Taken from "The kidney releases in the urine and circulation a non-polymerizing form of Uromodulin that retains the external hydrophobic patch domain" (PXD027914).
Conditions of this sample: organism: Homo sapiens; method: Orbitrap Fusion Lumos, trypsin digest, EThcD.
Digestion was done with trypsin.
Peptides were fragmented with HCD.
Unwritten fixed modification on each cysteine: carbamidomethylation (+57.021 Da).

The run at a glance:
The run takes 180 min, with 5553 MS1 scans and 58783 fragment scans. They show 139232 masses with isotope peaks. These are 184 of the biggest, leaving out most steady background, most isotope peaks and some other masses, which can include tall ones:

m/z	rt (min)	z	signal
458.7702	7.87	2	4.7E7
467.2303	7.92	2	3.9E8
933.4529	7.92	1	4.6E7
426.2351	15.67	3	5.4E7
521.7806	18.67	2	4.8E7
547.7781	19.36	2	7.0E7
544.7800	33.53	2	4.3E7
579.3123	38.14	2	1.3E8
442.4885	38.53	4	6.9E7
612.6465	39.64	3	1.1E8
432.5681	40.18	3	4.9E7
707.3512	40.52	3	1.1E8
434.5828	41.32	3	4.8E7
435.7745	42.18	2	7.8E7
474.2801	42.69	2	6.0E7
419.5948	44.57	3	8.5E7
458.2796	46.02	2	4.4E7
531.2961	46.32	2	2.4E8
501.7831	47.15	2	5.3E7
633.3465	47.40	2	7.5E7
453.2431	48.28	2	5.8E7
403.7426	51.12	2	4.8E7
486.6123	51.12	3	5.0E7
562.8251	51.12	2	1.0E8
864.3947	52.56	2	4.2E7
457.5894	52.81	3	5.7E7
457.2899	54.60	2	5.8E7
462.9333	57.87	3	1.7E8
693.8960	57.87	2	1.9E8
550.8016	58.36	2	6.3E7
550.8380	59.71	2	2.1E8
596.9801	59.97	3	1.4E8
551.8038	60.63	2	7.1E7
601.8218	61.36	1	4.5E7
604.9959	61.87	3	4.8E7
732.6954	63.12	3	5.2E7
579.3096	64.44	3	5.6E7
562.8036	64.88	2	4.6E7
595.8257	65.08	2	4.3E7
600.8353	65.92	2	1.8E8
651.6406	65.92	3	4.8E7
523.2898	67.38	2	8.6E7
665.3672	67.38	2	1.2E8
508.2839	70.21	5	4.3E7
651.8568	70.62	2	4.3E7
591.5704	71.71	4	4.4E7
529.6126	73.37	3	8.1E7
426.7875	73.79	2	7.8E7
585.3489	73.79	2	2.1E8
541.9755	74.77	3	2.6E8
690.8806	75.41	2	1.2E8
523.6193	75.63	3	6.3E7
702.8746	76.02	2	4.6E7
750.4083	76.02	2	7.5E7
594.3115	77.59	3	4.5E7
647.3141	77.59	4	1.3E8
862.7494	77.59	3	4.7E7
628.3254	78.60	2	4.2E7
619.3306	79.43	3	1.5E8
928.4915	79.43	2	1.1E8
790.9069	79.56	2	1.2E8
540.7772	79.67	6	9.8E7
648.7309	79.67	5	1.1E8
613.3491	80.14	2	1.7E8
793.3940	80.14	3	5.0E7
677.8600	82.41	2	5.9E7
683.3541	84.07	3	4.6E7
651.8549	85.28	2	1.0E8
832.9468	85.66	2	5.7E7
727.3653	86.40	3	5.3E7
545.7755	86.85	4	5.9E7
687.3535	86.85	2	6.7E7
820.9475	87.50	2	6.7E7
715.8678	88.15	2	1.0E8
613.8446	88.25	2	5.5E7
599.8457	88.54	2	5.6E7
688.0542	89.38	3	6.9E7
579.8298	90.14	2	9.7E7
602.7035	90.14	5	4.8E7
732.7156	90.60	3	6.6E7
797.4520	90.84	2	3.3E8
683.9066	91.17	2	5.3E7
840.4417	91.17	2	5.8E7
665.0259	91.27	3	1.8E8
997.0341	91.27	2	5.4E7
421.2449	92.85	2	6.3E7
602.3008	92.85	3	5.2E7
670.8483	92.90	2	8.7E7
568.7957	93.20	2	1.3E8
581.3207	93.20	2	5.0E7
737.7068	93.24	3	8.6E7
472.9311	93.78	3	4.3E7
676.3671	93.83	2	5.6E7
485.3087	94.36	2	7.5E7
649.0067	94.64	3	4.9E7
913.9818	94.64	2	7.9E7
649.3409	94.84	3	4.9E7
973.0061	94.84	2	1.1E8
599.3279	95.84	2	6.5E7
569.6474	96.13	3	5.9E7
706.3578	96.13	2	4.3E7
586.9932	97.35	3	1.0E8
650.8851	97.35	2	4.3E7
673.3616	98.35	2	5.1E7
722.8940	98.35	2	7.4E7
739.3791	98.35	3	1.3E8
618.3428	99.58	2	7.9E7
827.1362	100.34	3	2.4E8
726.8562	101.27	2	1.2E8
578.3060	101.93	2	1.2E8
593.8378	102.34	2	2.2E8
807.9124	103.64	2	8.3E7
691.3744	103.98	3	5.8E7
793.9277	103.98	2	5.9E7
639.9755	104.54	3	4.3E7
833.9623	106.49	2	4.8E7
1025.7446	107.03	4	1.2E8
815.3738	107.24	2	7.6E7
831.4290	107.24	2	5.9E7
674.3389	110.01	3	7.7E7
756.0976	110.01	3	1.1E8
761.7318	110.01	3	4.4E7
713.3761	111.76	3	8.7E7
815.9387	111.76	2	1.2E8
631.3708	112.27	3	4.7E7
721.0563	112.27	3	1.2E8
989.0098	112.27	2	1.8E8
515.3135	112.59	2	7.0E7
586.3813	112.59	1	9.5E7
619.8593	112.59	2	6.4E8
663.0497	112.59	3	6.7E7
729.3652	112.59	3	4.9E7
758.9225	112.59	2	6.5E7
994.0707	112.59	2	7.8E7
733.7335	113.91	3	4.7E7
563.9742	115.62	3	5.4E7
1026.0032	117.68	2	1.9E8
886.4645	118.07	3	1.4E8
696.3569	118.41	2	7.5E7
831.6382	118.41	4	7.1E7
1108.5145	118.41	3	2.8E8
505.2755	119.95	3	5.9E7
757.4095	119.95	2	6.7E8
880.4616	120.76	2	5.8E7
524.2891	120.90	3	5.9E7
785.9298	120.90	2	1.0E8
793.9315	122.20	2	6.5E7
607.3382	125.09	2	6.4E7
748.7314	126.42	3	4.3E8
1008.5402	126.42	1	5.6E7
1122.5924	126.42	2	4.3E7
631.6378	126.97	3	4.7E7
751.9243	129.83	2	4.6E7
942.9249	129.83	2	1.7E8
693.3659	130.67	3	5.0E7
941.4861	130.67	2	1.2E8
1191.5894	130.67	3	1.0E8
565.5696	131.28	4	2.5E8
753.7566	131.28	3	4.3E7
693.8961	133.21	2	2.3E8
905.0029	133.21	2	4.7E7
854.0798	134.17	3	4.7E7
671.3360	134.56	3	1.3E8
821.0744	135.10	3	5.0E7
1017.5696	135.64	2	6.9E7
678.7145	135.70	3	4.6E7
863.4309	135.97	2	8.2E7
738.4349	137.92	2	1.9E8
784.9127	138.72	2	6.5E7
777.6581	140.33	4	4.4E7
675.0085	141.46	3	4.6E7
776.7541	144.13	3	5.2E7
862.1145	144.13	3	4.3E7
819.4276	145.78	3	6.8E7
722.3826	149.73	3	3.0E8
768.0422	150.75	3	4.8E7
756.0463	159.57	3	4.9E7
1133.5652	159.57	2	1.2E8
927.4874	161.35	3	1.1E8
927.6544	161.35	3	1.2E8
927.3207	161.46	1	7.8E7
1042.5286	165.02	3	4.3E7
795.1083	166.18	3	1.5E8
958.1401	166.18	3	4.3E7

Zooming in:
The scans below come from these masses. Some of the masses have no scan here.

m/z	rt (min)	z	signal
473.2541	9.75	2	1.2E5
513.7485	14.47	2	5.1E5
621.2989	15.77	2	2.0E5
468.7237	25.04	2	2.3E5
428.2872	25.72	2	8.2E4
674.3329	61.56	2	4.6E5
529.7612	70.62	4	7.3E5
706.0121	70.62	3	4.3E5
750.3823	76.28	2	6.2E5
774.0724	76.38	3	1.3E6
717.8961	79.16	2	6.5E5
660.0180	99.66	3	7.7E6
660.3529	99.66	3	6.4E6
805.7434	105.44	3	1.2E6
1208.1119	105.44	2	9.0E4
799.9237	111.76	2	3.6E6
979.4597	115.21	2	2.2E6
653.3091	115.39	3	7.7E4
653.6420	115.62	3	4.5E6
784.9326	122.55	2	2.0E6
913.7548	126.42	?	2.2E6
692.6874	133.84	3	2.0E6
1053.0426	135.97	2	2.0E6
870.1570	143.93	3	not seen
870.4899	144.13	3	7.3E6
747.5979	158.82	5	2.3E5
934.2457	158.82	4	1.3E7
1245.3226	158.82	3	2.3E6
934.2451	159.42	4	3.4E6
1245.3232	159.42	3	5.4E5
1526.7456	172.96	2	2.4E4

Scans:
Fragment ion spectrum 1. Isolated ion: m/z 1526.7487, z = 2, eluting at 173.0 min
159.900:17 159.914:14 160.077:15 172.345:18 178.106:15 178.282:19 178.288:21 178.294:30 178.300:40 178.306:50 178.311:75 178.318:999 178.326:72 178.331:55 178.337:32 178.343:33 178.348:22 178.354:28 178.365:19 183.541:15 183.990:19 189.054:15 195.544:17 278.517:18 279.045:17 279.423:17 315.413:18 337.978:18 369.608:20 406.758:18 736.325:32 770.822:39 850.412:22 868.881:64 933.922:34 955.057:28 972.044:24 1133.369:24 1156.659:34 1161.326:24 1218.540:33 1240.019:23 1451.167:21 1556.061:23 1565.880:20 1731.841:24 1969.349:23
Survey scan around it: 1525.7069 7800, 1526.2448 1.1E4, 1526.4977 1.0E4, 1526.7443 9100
Match: no reliable match

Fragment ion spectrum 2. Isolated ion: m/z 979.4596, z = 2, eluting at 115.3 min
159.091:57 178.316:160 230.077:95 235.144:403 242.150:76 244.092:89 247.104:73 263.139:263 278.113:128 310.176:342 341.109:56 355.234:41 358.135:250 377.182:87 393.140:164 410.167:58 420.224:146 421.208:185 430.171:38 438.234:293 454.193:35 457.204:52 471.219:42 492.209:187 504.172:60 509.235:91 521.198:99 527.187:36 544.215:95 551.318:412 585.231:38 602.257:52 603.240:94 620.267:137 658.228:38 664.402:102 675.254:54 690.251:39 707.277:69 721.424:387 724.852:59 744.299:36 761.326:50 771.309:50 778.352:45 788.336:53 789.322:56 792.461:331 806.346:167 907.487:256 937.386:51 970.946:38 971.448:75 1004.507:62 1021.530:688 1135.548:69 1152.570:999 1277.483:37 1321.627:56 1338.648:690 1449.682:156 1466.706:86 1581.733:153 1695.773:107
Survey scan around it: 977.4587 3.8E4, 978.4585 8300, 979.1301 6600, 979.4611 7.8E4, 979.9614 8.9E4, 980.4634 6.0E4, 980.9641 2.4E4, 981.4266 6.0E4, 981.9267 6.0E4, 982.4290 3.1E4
Match: VYNDQWMNDAGLLQYK - 99%
Ions assigned:
  310.18 y2
  438.23 y3
  551.32 y4
  664.40 y5
  721.42 y6
  792.46 y7
  907.49 y8
  1021.53 y9
  1152.57 y10
  1338.65 y11
  1466.71 y12
  1581.73 y13
  1695.77 y14
  263.14 b2
  377.18 b3
  492.21 b4
  620.27 b5
  806.35 b6
  937.39 b7
  420.22 y3-H2O
  421.21 y3-NH3
  1004.51 y9-NH3
  1135.55 y10-NH3
  1321.63 y11-NH3
  1449.68 y12-NH3
  724.85 y12-H2O^2
  602.26 b5-H2O
  603.24 b5-NH3
  788.34 b6-H2O
  789.32 b6-NH3
  1277.48 b11-NH3
  235.14 a2
  778.35 a6
  970.95 prec-NH3^2
  230.08 int. ND
  242.15 int. LQ
  244.09 int. DQ
  278.11 int. YN
  355.23 int. LLQ
  358.14 int. NDQ
  393.14 int. YND
  430.17 int. DQW
  521.20 int. YNDQ
  544.22 int. NDQW
  159.09 imm W
  971.45 prec-NH3^2+i

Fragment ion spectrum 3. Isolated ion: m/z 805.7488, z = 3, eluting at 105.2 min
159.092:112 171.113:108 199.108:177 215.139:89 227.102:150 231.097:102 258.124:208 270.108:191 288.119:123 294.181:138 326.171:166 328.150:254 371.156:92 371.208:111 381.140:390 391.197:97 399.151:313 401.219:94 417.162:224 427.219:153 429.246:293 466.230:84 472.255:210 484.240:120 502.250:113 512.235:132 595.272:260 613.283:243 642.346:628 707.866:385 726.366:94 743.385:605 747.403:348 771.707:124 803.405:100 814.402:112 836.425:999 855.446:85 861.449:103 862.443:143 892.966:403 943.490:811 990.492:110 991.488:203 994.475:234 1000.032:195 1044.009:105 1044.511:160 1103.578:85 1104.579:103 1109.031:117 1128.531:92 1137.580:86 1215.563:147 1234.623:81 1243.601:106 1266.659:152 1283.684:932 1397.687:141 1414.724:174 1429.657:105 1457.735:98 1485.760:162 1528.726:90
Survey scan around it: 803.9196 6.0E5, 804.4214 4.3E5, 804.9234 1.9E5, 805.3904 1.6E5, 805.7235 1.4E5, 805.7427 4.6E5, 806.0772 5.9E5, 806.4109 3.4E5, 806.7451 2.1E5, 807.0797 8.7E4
Match: EGTEITLWAMPVQRPYNPNAK - 90%
Ions assigned:
  429.25 y4
  803.41 y7
  1283.68 y11
  642.35 y11^2
  1414.72 y12
  707.87 y12^2
  1485.76 y13
  743.39 y13^2
  836.43 y14^2
  892.97 y15^2
  943.49 y16^2
  1000.03 y17^2
  288.12 b3
  417.16 b4
  1266.66 y11-NH3
  1397.69 y12-NH3
  270.11 b3-H2O
  399.15 b4-H2O
  512.24 b5-H2O
  613.28 b6-H2O
  726.37 b7-H2O
  215.14 int. IT
  231.10 int. TE
  258.12 int. WA
  371.21 int. LWA
  401.22 int. TLW
  472.26 int. TLWA
  502.25 int. LWAM
  159.09 imm W

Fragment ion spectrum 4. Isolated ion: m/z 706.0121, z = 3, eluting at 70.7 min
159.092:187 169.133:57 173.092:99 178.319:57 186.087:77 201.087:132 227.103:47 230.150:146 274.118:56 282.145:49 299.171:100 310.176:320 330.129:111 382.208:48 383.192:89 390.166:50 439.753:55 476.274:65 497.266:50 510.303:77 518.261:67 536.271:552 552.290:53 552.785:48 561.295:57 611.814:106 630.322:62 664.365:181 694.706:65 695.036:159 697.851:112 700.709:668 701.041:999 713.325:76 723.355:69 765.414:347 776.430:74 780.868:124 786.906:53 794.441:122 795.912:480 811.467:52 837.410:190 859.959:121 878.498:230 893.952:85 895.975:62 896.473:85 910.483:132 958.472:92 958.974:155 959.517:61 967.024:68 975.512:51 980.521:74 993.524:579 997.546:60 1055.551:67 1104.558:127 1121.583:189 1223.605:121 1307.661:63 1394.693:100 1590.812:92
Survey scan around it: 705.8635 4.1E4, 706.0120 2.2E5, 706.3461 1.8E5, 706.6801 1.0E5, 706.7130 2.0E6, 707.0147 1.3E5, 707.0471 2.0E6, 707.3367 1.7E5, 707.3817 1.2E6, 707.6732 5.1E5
Match: AEEILDADHYGLEEVKER - 90%
Ions assigned:
  959.52 y8
  630.32 y10^2
  723.36 y12^2
  780.87 y13^2
  837.41 y14^2
  893.95 y15^2
  958.47 y16^2
  201.09 b2
  330.13 b3
  1104.56 y9-H2O
  552.79 y9-H2O^2
  173.09 a2
  958.97 y16^2+i
Apparently also in the isolation window: QGLTKPVSWQDLTKPEYK, 3+, precursor 706.71. Ions: b2 186.09, b3 299.17, y2 310.18, y4 536.27, y5 664.37, y6 765.41, b8 811.47, y7 878.50, y8 993.52, b9 997.55, y9 1121.58, y10 1307.66, y11 1394.69, y13 1590.81

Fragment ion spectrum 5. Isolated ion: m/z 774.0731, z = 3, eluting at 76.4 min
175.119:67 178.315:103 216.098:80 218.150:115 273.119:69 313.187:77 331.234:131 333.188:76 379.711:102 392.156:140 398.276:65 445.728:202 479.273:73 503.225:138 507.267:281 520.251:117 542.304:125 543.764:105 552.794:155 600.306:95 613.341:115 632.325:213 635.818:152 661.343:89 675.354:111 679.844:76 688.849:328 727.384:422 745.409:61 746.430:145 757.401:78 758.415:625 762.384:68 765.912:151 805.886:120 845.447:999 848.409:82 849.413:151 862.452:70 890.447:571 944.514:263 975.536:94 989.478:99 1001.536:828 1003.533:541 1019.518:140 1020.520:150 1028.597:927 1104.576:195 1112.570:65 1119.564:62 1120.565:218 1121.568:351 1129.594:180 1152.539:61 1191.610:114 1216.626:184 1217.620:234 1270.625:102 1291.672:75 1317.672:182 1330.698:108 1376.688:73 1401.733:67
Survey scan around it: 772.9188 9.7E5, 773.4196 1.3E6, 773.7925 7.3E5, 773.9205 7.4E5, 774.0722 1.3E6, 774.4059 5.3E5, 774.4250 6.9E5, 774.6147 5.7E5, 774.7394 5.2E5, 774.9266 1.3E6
Match: RAQSVANYLTSQGVSPTNLSAR - 99%
Ions assigned:
  175.12 y1
  333.19 y3
  758.42 y7
  379.71 y7^2
  845.45 y8
  944.51 y9
  1001.54 y10
  1129.59 y11
  1216.63 y12
  1317.67 y13
  542.30 b5
  613.34 b6
  727.38 b7
  890.45 b8
  445.73 b8^2
  1003.53 b9
  1104.58 b10
  552.79 b10^2
  1191.61 b11
  1376.69 b13
  688.85 b13^2
  1112.57 y11-NH3
  600.31 y12-NH3^2
  679.84 b13-H2O^2
  862.45 a8
  975.54 a9
  216.10 int. QS
  273.12 int. SQG
  1217.62 y12+i

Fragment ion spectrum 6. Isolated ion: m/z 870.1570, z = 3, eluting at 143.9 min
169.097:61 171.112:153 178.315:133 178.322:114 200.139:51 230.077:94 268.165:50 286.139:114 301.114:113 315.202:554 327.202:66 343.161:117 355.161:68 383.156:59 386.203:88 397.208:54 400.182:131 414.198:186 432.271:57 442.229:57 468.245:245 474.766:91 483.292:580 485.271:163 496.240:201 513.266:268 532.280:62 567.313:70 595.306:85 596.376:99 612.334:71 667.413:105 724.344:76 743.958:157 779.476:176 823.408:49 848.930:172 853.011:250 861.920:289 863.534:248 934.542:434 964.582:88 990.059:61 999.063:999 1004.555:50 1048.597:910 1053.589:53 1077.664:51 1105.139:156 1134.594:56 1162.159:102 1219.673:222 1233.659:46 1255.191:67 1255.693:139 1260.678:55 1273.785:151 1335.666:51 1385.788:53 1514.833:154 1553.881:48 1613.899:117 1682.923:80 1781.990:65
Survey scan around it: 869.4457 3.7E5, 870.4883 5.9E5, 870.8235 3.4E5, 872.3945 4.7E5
Match: VADNLVEYFAGRPVLTPVALPAPAK - 99%
Ions assigned:
  315.20 y3
  483.29 y5
  596.38 y6
  667.41 y7
  863.53 y9
  432.27 y9^2
  964.58 y10
  1077.66 y11
  1273.79 y13
  743.96 y15^2
  779.48 y16^2
  853.01 y17^2
  934.54 y18^2
  999.06 y19^2
  1048.60 y20^2
  1105.14 y21^2
  1162.16 y22^2
  1219.67 y23^2
  1255.19 y24^2
  171.11 b2
  286.14 b3
  400.18 b4
  513.27 b5
  612.33 b6
  1335.67 b12
  200.14 y2-H2O
  990.06 y19-H2O^2
  383.16 b4-NH3
  496.24 b5-NH3
  595.31 b6-NH3
  724.34 b7-NH3
  485.27 a5
  169.10 int. PA
  230.08 int. DN
  268.17 int. PVA
  301.11 int. ADN
  327.20 int. NLV
  343.16 int. DNL
  414.20 int. ADNL
  442.23 int. DNLV
  1255.69 y24^2+i

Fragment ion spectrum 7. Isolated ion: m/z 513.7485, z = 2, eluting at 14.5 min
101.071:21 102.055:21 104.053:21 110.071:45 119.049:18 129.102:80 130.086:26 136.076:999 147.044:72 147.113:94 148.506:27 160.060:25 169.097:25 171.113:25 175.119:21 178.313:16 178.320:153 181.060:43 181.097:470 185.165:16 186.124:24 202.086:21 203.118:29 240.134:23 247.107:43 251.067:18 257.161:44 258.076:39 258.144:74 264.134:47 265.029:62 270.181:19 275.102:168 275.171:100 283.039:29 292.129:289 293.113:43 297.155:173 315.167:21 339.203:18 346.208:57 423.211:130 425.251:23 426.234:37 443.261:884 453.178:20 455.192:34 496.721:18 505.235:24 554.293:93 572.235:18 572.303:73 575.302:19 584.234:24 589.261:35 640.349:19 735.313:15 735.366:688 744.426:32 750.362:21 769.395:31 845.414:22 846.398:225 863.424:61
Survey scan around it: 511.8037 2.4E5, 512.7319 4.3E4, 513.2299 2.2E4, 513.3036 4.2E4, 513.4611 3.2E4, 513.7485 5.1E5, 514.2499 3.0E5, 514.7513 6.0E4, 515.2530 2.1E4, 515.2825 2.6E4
Match: YQYEPAQK - 99%
Ions assigned:
  147.11 y1
  275.17 y2
  346.21 y3
  443.26 y4
  572.30 y5
  735.37 y6
  863.42 y7
  292.13 b2
  455.19 b3
  584.23 b4
  129.10 y1-H2O
  130.09 y1-NH3
  257.16 y2-H2O
  258.14 y2-NH3
  425.25 y4-H2O
  426.23 y4-NH3
  554.29 y5-H2O
  845.41 y7-H2O
  846.40 y7-NH3
  423.21 y7-H2O^2
  275.10 b2-NH3
  264.13 a2
  505.24 prec-NH3^2
  169.10 int. PA
  293.11 int. YE
  297.16 int. PAQ
  101.07 imm Q
  102.06 imm E
  136.08 imm Y

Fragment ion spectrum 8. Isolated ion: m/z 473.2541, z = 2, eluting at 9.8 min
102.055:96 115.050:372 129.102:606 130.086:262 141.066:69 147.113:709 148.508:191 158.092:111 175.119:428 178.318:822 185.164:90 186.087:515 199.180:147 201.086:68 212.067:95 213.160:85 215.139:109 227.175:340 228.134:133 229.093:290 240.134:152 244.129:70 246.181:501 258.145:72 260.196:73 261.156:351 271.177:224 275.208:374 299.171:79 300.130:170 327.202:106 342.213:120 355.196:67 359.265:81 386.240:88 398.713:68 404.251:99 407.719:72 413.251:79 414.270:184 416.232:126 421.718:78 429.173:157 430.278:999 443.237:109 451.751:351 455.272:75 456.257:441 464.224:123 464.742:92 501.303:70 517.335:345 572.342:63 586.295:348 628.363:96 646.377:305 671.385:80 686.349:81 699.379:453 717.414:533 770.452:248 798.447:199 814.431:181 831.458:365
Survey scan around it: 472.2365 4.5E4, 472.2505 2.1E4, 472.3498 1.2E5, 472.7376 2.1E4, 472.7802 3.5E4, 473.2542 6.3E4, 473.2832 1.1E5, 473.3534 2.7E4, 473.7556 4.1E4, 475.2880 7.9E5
Match: [Carbamyl]-ANAEIEKK - 90%
Ions assigned:
  147.11 y1
  275.21 y2
  404.25 y3
  517.34 y4
  646.38 y5
  717.41 y6
  831.46 y7
  416.23 y7^2
  115.05 b1
  229.09 b2
  300.13 b3
  429.17 b4
  129.10 y1-H2O
  130.09 y1-NH3
  386.24 y3-H2O
  628.36 y5-H2O
  814.43 y7-NH3
  407.72 y7-NH3^2
  212.07 b2-NH3
  464.74 prec-NH3^2
  102.06 imm E

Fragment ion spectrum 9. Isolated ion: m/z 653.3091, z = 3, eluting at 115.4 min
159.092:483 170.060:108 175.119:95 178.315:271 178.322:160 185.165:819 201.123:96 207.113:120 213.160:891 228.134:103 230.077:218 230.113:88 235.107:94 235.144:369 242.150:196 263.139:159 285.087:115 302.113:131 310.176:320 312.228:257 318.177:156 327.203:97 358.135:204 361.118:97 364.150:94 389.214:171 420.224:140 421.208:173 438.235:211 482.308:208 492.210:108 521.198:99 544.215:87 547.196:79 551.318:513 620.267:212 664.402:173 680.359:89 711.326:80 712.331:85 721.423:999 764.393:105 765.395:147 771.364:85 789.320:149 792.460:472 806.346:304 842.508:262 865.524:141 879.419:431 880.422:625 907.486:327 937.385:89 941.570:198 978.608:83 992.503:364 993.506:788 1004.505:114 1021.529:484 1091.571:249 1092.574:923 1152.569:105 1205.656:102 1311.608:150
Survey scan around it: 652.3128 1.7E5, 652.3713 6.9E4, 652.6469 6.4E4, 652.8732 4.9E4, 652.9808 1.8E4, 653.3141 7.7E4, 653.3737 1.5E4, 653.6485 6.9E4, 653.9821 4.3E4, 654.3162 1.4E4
Same neutral mass as scan 2, in a different charge state and at about the same time. The peaks in common include that scan's y3, y4, y5, y6, y7, y8, y9 and y10.
Match: VYNDQWMNDAGLLQYK - 99%
Ions assigned:
  310.18 y2
  438.24 y3
  551.32 y4
  664.40 y5
  721.42 y6
  792.46 y7
  907.49 y8
  1021.53 y9
  1152.57 y10
  263.14 b2
  492.21 b4
  620.27 b5
  806.35 b6
  937.39 b7
  420.22 y3-H2O
  421.21 y3-NH3
  1004.51 y9-NH3
  789.32 b6-NH3
  235.14 a2
  242.15 int. AGL
  358.14 int. NDQ
  361.12 int. MND
  521.20 int. YNDQ
  544.22 int. NDQW
  547.20 int. WMND
  159.09 imm W
Apparently also in the isolation window: VLVIDDFLANGK, 2+, precursor 652.37. Ions: b2 213.16, b3 312.23, y3 318.18, y4 389.21, y7 764.39, y8 879.42, y9 992.50, y10 1091.57

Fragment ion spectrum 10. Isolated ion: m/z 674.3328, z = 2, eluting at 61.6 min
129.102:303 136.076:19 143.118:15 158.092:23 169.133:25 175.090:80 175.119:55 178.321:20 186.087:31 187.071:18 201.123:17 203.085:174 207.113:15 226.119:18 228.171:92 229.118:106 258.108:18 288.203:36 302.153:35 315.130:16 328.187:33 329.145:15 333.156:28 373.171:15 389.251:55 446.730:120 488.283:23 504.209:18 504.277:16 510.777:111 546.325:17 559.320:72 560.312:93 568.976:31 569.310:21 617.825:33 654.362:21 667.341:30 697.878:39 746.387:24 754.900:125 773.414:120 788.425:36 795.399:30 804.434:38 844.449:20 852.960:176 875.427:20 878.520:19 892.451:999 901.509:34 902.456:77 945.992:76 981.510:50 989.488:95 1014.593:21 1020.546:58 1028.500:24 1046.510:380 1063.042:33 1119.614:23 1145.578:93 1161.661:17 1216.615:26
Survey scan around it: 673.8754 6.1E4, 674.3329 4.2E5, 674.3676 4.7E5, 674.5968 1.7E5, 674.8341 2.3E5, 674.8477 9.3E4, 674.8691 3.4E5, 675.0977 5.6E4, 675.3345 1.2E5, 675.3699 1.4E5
Match: MAVGSEVDAAELR - 99%
Ions assigned:
  175.12 y1
  288.20 y2
  488.28 y4
  559.32 y5
  773.41 y7
  902.46 y8
  989.49 y9
  1046.51 y10
  1145.58 y11
  1216.62 y12
  203.09 b2
  302.15 b3
  158.09 y1-NH3
  1028.50 y10-H2O
  175.09 a2
  258.11 int. DAA
  373.17 int. VGSE

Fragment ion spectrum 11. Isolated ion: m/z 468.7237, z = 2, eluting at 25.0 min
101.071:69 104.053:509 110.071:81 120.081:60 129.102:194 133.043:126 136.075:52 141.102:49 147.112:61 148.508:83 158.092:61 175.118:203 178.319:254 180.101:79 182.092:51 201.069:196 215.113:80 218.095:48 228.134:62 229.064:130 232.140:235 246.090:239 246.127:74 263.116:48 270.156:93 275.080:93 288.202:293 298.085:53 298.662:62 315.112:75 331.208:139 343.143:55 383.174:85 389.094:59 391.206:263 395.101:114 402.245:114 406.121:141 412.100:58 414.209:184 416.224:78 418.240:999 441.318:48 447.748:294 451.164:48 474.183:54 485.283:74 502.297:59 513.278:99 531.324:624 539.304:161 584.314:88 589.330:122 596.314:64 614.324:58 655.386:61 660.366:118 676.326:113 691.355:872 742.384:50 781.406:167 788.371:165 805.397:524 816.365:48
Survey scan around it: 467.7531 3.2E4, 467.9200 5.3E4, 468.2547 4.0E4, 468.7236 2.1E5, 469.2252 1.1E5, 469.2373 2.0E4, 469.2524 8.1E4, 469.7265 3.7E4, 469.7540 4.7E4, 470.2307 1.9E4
Match: MNCLSVGR - 99%
Ions assigned:
  175.12 y1
  232.14 y2
  331.21 y3
  418.24 y4
  531.32 y5
  691.36 y6
  805.40 y7
  246.09 b2
  406.12 b3
  158.09 y1-NH3
  215.11 y2-NH3
  788.37 y7-NH3
  229.06 b2-NH3
  389.09 b3-NH3
  218.10 a2
  275.08 int. NC
  104.05 imm M
  133.04 imm C(cam)

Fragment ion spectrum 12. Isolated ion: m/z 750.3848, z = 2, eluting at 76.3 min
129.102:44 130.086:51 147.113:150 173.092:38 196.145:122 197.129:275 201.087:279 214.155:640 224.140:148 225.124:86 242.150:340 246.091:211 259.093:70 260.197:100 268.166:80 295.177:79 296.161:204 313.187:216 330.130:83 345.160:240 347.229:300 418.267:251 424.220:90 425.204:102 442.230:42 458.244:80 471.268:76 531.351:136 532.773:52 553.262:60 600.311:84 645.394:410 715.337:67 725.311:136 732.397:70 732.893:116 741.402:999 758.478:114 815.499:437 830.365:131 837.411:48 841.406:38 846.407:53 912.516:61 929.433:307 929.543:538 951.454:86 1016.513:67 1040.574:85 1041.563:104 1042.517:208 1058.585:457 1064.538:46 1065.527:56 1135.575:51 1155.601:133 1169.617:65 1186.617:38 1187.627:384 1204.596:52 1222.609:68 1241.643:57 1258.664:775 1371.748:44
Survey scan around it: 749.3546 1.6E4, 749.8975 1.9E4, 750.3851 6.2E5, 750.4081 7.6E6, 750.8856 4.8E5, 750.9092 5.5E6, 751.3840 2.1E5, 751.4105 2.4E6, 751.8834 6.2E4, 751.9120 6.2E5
Match: MNVLIVDDEPQAR - 90%
Ions assigned:
  471.27 y4
  600.31 y5
  715.34 y6
  830.37 y7
  929.43 y8
  1042.52 y9
  1155.60 y10
  246.09 b2
  345.16 b3
  458.24 b4
Apparently also in the isolation window: QLAEENGINLASIK, 2+, precursor 750.41. Ions: y1 147.11, b2 242.15, y2 260.20, b3 313.19, y3 347.23, y4 418.27, b4 442.23, y5 531.35, y6 645.39, y7 758.48, y8 815.50, y9 929.54, y10 1058.59, y11 1187.63, y12 1258.66, y13 1371.75

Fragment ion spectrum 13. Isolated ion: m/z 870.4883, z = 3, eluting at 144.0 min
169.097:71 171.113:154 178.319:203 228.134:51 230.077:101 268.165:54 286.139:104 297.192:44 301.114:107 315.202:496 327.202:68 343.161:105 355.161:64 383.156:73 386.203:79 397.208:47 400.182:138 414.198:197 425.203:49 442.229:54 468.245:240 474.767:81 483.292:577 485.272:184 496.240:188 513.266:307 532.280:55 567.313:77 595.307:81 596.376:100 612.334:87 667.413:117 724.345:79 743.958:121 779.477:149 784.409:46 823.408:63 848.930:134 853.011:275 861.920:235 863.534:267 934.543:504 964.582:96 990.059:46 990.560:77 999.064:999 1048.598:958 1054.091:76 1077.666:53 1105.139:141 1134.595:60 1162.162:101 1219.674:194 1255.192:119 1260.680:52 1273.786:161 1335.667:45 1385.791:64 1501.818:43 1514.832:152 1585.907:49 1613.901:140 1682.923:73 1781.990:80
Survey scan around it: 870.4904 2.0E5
Match: VADNLVEYFAGRPVLTPVALPAPAK via the M+1 peak - 99%
Ions assigned:
  315.20 y3
  483.29 y5
  596.38 y6
  667.41 y7
  863.53 y9
  964.58 y10
  1077.67 y11
  1273.79 y13
  743.96 y15^2
  779.48 y16^2
  853.01 y17^2
  934.54 y18^2
  999.06 y19^2
  1048.60 y20^2
  1105.14 y21^2
  1162.16 y22^2
  1219.67 y23^2
  1255.19 y24^2
  171.11 b2
  286.14 b3
  400.18 b4
  513.27 b5
  612.33 b6
  1335.67 b12
  297.19 y3-H2O
  990.06 y19-H2O^2
  990.56 y19-NH3^2
  383.16 b4-NH3
  496.24 b5-NH3
  595.31 b6-NH3
  724.35 b7-NH3
  485.27 a5
  169.10 int. PA
  228.13 int. NL
  230.08 int. DN
  268.17 int. PVA
  301.11 int. ADN
  327.20 int. NLV
  343.16 int. DNL
  414.20 int. ADNL
  442.23 int. DNLV

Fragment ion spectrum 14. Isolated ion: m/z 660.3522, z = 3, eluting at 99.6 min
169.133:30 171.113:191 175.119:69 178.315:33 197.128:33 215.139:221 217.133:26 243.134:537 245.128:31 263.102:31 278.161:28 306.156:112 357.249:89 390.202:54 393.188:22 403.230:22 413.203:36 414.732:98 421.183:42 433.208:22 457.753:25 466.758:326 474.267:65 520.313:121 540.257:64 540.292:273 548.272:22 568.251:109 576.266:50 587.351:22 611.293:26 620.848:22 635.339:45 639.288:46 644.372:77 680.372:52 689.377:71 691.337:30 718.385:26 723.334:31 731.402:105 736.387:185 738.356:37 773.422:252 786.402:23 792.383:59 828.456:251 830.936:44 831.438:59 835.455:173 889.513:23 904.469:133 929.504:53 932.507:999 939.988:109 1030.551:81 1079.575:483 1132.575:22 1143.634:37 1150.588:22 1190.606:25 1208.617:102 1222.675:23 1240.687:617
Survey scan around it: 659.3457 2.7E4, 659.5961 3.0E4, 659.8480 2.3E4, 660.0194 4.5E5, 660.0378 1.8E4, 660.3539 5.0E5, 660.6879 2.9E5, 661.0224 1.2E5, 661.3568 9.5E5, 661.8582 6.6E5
Match: VAFDPAHPLTTPSGLAIDR via the M+1 peak - 99%
Ions assigned:
  175.12 y1
  403.23 y3
  474.27 y4
  587.35 y5
  644.37 y6
  731.40 y7
  828.46 y8
  414.73 y8^2
  929.50 y9
  1030.55 y10
  1143.63 y11
  1240.69 y12
  620.85 y12^2
  689.38 y13^2
  773.42 y15^2
  830.94 y16^2
  904.47 y17^2
  939.99 y18^2
  171.11 b2
  433.21 b4
  738.36 b7
  1150.59 b11
  1222.68 y12-H2O
  680.37 y13-H2O^2
  1132.58 b11-H2O
  306.16 int. PAH
  421.18 int. DPAH
  831.44 y16^2+i

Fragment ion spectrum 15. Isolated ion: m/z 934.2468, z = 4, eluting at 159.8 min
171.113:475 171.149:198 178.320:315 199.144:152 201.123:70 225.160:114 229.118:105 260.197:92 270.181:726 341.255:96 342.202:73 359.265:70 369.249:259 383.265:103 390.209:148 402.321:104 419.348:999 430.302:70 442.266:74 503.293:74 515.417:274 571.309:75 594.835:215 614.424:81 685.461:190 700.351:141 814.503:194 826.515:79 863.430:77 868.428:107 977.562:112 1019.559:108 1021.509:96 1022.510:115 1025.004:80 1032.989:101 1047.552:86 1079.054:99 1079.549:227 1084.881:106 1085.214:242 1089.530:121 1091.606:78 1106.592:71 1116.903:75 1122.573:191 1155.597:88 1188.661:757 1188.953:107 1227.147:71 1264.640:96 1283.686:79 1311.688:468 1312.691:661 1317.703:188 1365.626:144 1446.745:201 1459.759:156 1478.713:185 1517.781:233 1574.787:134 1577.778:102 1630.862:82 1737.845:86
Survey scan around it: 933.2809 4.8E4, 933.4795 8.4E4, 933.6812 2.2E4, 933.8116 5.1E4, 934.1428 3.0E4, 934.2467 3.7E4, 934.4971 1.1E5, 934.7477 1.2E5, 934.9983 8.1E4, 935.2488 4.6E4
Match: AVVVLDENDNVLHSELVKEIAEEPNYEAALAVLK - 99%
Ions assigned:
  260.20 y2
  359.27 y3
  430.30 y4
  614.42 y6
  685.46 y7
  814.50 y8
  977.56 y9
  1091.61 y10
  1188.66 y11
  594.84 y11^2
  1317.70 y12
  1446.75 y13
  1517.78 y14
  1630.86 y15
  1227.15 y22^2
  1283.69 y23^2
  1084.88 y29^3
  1122.57 y30^3
  1155.60 y31^3
  171.11 b2
  270.18 b3
  369.25 b4
  341.26 y3-H2O
  1106.59 y20-NH3^2
  1264.64 b12-NH3
  171.15 int. VV-CO
  199.14 int. VV
  201.12 int. LD-CO
  229.12 int. LD
  342.20 int. ELV
  442.27 int. KEIA
  1085.21 y29^3+i

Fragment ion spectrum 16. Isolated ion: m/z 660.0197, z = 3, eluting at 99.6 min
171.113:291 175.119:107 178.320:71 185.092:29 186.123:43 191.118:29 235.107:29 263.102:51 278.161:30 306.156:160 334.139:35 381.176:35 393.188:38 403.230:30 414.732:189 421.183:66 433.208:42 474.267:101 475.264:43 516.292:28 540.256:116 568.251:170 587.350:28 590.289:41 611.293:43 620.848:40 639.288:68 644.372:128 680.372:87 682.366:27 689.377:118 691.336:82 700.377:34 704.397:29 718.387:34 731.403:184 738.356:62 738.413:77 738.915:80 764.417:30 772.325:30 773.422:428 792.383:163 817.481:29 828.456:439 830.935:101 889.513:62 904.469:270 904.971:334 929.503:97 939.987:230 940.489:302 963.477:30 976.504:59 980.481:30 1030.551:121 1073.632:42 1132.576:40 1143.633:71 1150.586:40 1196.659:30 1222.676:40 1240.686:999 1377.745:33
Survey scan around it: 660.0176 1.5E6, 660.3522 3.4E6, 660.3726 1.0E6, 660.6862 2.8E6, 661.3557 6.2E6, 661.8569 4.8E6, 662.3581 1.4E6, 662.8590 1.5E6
Match: VAFDPAHPLTTPSGLAIDR - 99%
Ions assigned:
  175.12 y1
  403.23 y3
  474.27 y4
  587.35 y5
  644.37 y6
  731.40 y7
  828.46 y8
  414.73 y8^2
  929.50 y9
  1030.55 y10
  1143.63 y11
  1240.69 y12
  620.85 y12^2
  1377.75 y13
  689.38 y13^2
  773.42 y15^2
  830.94 y16^2
  904.47 y17^2
  939.99 y18^2
  171.11 b2
  433.21 b4
  738.36 b7
  1150.59 b11
  1222.68 y12-H2O
  680.37 y13-H2O^2
  764.42 y15-H2O^2
  1132.58 b11-H2O
  185.09 int. PS
  235.11 int. FD-CO
  263.10 int. FD
  306.16 int. PAH
  334.14 int. AFD
  421.18 int. DPAH
  516.29 int. PAHPL
  904.97 y17^2+i
  940.49 y18^2+i

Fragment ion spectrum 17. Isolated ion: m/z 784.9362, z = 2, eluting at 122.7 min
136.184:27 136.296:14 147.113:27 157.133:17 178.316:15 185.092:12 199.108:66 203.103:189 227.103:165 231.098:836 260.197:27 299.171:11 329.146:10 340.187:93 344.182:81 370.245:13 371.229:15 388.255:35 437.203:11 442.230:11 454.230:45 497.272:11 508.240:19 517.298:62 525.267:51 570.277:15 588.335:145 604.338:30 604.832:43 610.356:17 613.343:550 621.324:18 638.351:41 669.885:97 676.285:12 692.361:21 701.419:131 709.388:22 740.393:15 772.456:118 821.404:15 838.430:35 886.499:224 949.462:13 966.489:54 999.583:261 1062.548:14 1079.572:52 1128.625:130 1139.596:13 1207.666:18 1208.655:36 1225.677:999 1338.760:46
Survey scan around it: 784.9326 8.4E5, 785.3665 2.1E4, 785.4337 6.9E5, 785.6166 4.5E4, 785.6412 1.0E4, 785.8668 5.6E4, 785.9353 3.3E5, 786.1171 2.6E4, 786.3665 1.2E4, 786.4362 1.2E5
Match: TEIPELNALAEQLK - 90%
Ions assigned:
  147.11 y1
  260.20 y2
  388.26 y3
  517.30 y4
  588.34 y5
  701.42 y6
  772.46 y7
  886.50 y8
  999.58 y9
  1128.63 y10
  1225.68 y11
  613.34 y11^2
  1338.76 y12
  669.89 y12^2
  231.10 b2
  344.18 b3
  570.28 b5
  370.25 y3-H2O
  371.23 y3-NH3
  1207.67 y11-H2O
  1208.66 y11-NH3
  604.34 y11-H2O^2
  604.83 y11-NH3^2
  203.10 a2
  199.11 int. PE-CO
  227.10 int. PE
  299.17 int. LNA
  329.15 int. AEQ
  340.19 int. EIP
  442.23 int. LAEQ
  454.23 int. PELN
  525.27 int. PELNA
  638.35 int. PELNAL

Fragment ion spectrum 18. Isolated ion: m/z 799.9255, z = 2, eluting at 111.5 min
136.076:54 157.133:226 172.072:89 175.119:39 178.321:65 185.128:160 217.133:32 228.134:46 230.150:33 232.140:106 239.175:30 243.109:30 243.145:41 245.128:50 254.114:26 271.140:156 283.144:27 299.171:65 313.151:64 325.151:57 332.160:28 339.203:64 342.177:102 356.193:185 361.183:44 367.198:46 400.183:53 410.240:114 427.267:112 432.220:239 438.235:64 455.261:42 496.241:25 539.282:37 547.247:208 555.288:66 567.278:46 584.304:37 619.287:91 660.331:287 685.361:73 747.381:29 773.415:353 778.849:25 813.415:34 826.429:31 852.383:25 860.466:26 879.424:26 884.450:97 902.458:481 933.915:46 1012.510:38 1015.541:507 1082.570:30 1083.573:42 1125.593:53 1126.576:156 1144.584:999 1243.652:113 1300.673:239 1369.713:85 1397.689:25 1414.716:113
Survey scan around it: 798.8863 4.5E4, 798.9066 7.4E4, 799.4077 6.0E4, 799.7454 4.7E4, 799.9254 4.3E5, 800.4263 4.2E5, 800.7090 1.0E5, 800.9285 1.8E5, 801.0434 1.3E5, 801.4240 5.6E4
Match: ALNGVELEILDAEGR - 99%
Ions assigned:
  175.12 y1
  232.14 y2
  361.18 y3
  432.22 y4
  547.25 y5
  660.33 y6
  773.42 y7
  902.46 y8
  1015.54 y9
  1144.58 y10
  1243.65 y11
  1300.67 y12
  1414.72 y13
  185.13 b2
  299.17 b3
  356.19 b4
  455.26 b5
  584.30 b6
  826.43 b8
  884.45 y8-H2O
  1126.58 y10-H2O
  1397.69 y13-NH3
  438.24 b5-NH3
  567.28 b6-NH3
  157.13 a2
  427.27 a5
  172.07 int. NG
  228.13 int. LN
  271.14 int. NGV
  400.18 int. NGVE

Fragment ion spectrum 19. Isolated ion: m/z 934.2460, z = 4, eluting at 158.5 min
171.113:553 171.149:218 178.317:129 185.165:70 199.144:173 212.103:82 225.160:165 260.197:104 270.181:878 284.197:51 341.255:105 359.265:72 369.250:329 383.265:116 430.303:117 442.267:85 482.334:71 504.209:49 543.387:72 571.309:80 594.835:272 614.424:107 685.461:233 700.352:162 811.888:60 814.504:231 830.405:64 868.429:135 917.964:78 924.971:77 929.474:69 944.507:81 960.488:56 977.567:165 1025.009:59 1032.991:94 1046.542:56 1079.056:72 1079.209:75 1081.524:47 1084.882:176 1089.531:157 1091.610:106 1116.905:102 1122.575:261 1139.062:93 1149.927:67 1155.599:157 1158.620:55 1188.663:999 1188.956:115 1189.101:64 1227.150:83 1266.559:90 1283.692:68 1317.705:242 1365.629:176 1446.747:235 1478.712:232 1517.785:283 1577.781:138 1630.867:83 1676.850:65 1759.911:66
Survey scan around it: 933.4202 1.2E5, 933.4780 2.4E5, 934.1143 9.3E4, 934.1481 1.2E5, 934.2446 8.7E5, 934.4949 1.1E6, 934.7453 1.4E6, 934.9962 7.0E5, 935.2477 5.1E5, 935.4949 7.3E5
The same precursor as scan 15. Shared peaks include scan 15's y13, y14, y15, y22^2, y23^2, y29^3, y30^3 and y31^3.
Match: AVVVLDENDNVLHSELVKEIAEEPNYEAALAVLK - 99%
Ions assigned:
  260.20 y2
  359.27 y3
  430.30 y4
  543.39 y5
  614.42 y6
  685.46 y7
  814.50 y8
  977.57 y9
  1091.61 y10
  1188.66 y11
  594.84 y11^2
  1317.71 y12
  1446.75 y13
  1517.79 y14
  1630.87 y15
  1759.91 y16
  944.51 y17^2
  1158.62 y21^2
  1227.15 y22^2
  1283.69 y23^2
  1046.54 y28^3
  1084.88 y29^3
  1122.58 y30^3
  1155.60 y31^3
  171.11 b2
  270.18 b3
  369.25 b4
  482.33 b5
  341.26 y3-H2O
  171.15 int. VV-CO
  199.14 int. VV
  212.10 int. PN
  284.20 int. LAV
  442.27 int. KEIA
  504.21 int. EPNY

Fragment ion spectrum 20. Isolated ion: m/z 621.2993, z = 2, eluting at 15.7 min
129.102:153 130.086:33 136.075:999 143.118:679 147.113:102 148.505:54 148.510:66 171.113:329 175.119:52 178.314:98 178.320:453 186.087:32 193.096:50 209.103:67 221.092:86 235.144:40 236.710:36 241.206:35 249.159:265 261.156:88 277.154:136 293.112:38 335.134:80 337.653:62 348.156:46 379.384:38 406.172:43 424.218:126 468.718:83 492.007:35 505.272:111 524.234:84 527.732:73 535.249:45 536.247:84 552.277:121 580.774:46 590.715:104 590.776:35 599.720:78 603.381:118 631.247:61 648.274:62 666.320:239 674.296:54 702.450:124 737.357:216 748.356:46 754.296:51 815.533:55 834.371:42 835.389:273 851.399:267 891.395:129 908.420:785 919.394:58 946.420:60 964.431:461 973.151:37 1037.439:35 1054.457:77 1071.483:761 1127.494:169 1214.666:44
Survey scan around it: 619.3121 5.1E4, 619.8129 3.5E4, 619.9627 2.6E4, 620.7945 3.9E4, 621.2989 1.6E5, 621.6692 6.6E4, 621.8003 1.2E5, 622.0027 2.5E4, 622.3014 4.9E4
Match: AVYGNANQYNK - 99%
Ions assigned:
  147.11 y1
  261.16 y2
  424.22 y3
  552.28 y4
  666.32 y5
  737.36 y6
  851.40 y7
  908.42 y8
  1071.48 y9
  536.25 y9^2
  171.11 b2
  129.10 y1-H2O
  130.09 y1-NH3
  535.25 y4-NH3
  834.37 y7-NH3
  891.40 y8-NH3
  1054.46 y9-NH3
  527.73 y9-NH3^2
  143.12 a2
  186.09 int. NA
  193.10 int. YG-CO
  221.09 int. YG
  335.13 int. YGN
  406.17 int. NQY
  136.08 imm Y

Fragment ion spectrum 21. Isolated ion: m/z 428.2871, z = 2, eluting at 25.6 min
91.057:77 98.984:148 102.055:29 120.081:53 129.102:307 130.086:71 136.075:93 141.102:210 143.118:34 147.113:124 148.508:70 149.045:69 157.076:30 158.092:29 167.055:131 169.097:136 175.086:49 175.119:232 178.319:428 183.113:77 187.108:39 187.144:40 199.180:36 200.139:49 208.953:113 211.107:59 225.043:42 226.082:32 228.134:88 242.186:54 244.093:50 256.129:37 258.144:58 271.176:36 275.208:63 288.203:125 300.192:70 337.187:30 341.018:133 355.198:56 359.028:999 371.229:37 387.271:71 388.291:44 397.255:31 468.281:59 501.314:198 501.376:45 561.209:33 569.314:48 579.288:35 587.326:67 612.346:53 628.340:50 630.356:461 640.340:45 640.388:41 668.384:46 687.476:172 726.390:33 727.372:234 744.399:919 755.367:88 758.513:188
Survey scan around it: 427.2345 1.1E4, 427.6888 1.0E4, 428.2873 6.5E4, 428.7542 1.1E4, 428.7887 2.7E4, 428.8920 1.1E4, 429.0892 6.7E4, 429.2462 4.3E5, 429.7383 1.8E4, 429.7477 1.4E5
Match: PASVLLKK - 99%
Ions assigned:
  147.11 y1
  275.21 y2
  388.29 y3
  501.38 y4
  687.48 y6
  758.51 y7
  169.10 b2
  256.13 b3
  355.20 b4
  468.28 b5
  129.10 y1-H2O
  130.09 y1-NH3
  337.19 b4-H2O
  141.10 a2
  228.13 a3

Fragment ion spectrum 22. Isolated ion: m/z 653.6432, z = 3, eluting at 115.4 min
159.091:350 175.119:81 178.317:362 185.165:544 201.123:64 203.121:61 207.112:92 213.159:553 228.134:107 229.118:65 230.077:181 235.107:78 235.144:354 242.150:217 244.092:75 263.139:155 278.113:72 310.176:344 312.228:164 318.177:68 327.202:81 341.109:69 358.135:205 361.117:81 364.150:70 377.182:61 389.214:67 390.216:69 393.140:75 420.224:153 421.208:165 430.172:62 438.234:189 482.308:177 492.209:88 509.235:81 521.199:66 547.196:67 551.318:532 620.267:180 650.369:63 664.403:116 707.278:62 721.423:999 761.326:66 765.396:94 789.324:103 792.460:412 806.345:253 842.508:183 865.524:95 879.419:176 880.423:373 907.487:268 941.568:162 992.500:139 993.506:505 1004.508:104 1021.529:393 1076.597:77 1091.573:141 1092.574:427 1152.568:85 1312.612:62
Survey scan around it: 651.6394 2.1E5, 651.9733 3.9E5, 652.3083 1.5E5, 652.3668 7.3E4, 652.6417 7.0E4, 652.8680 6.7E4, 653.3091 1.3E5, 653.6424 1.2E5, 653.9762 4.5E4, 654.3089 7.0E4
Match: VYNDQWMNDAGLLQYK via the M+1 peak - 99%
Ions assigned:
  310.18 y2
  438.23 y3
  551.32 y4
  664.40 y5
  721.42 y6
  792.46 y7
  907.49 y8
  1021.53 y9
  1152.57 y10
  263.14 b2
  377.18 b3
  492.21 b4
  620.27 b5
  806.35 b6
  420.22 y3-H2O
  421.21 y3-NH3
  1004.51 y9-NH3
  789.32 b6-NH3
  235.14 a2
  230.08 int. ND
  242.15 int. LQ
  244.09 int. DQ
  278.11 int. YN
  358.14 int. NDQ
  361.12 int. MND
  393.14 int. YND
  430.17 int. DQW
  521.20 int. YNDQ
  547.20 int. WMND
  159.09 imm W

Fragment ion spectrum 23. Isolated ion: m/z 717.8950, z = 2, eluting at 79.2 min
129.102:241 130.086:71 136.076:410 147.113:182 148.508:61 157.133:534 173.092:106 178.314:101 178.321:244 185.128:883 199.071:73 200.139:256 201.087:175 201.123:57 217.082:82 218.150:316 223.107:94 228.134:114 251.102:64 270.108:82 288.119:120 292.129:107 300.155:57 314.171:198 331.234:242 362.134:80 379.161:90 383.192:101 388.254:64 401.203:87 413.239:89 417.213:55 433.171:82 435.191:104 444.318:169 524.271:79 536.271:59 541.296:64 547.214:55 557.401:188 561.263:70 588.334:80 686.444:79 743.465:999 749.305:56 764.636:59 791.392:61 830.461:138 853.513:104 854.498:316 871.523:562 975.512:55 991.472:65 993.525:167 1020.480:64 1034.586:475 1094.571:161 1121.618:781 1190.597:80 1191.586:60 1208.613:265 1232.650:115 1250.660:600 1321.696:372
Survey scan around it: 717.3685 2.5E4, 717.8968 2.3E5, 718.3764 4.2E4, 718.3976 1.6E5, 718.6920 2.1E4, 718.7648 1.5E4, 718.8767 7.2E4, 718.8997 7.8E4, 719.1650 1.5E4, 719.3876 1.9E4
Match: IAESYQGELLLAK - 99%
Ions assigned:
  147.11 y1
  218.15 y2
  331.23 y3
  444.32 y4
  557.40 y5
  686.44 y6
  743.47 y7
  871.52 y8
  1034.59 y9
  1121.62 y10
  1250.66 y11
  1321.70 y12
  185.13 b2
  314.17 b3
  401.20 b4
  991.47 b9
  129.10 y1-H2O
  130.09 y1-NH3
  200.14 y2-H2O
  201.12 y2-NH3
  853.51 y8-H2O
  854.50 y8-NH3
  1232.65 y11-H2O
  383.19 b4-H2O
  157.13 a2
  173.09 int. AE-CO
  199.07 int. ES-H2O
  201.09 int. AE
  217.08 int. ES
  223.11 int. SY-CO
  251.10 int. SY
  270.11 int. AES-H2O
  288.12 int. AES
  292.13 int. YQ
  300.16 int. GEL
  379.16 int. SYQ
  413.24 int. GELL
  136.08 imm Y

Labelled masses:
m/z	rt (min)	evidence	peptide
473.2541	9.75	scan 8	[Carbamyl]-ANAEIEKK
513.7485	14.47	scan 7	YQYEPAQK
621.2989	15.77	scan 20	AVYGNANQYNK
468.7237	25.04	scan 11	MNCLSVGR
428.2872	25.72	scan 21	PASVLLKK
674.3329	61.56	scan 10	MAVGSEVDAAELR
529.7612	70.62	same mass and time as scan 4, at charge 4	AEEILDADHYGLEEVKER
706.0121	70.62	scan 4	AEEILDADHYGLEEVKER
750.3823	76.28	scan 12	MNVLIVDDEPQAR
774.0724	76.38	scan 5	RAQSVANYLTSQGVSPTNLSAR
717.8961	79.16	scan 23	IAESYQGELLLAK
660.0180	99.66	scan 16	VAFDPAHPLTTPSGLAIDR
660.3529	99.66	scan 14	VAFDPAHPLTTPSGLAIDR via the M+1 peak
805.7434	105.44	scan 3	EGTEITLWAMPVQRPYNPNAK
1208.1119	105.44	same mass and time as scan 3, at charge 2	EGTEITLWAMPVQRPYNPNAK
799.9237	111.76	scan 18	ALNGVELEILDAEGR
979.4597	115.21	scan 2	VYNDQWMNDAGLLQYK
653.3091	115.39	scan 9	VYNDQWMNDAGLLQYK
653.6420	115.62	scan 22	VYNDQWMNDAGLLQYK via the M+1 peak
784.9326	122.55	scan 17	TEIPELNALAEQLK
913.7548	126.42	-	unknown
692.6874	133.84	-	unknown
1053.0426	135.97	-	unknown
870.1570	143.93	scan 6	VADNLVEYFAGRPVLTPVALPAPAK
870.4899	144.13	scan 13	VADNLVEYFAGRPVLTPVALPAPAK via the M+1 peak
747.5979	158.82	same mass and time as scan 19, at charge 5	AVVVLDENDNVLHSELVKEIAEEPNYEAALAVLK
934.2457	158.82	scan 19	AVVVLDENDNVLHSELVKEIAEEPNYEAALAVLK
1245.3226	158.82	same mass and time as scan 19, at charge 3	AVVVLDENDNVLHSELVKEIAEEPNYEAALAVLK
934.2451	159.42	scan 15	AVVVLDENDNVLHSELVKEIAEEPNYEAALAVLK
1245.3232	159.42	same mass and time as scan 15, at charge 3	AVVVLDENDNVLHSELVKEIAEEPNYEAALAVLK
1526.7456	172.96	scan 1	unknown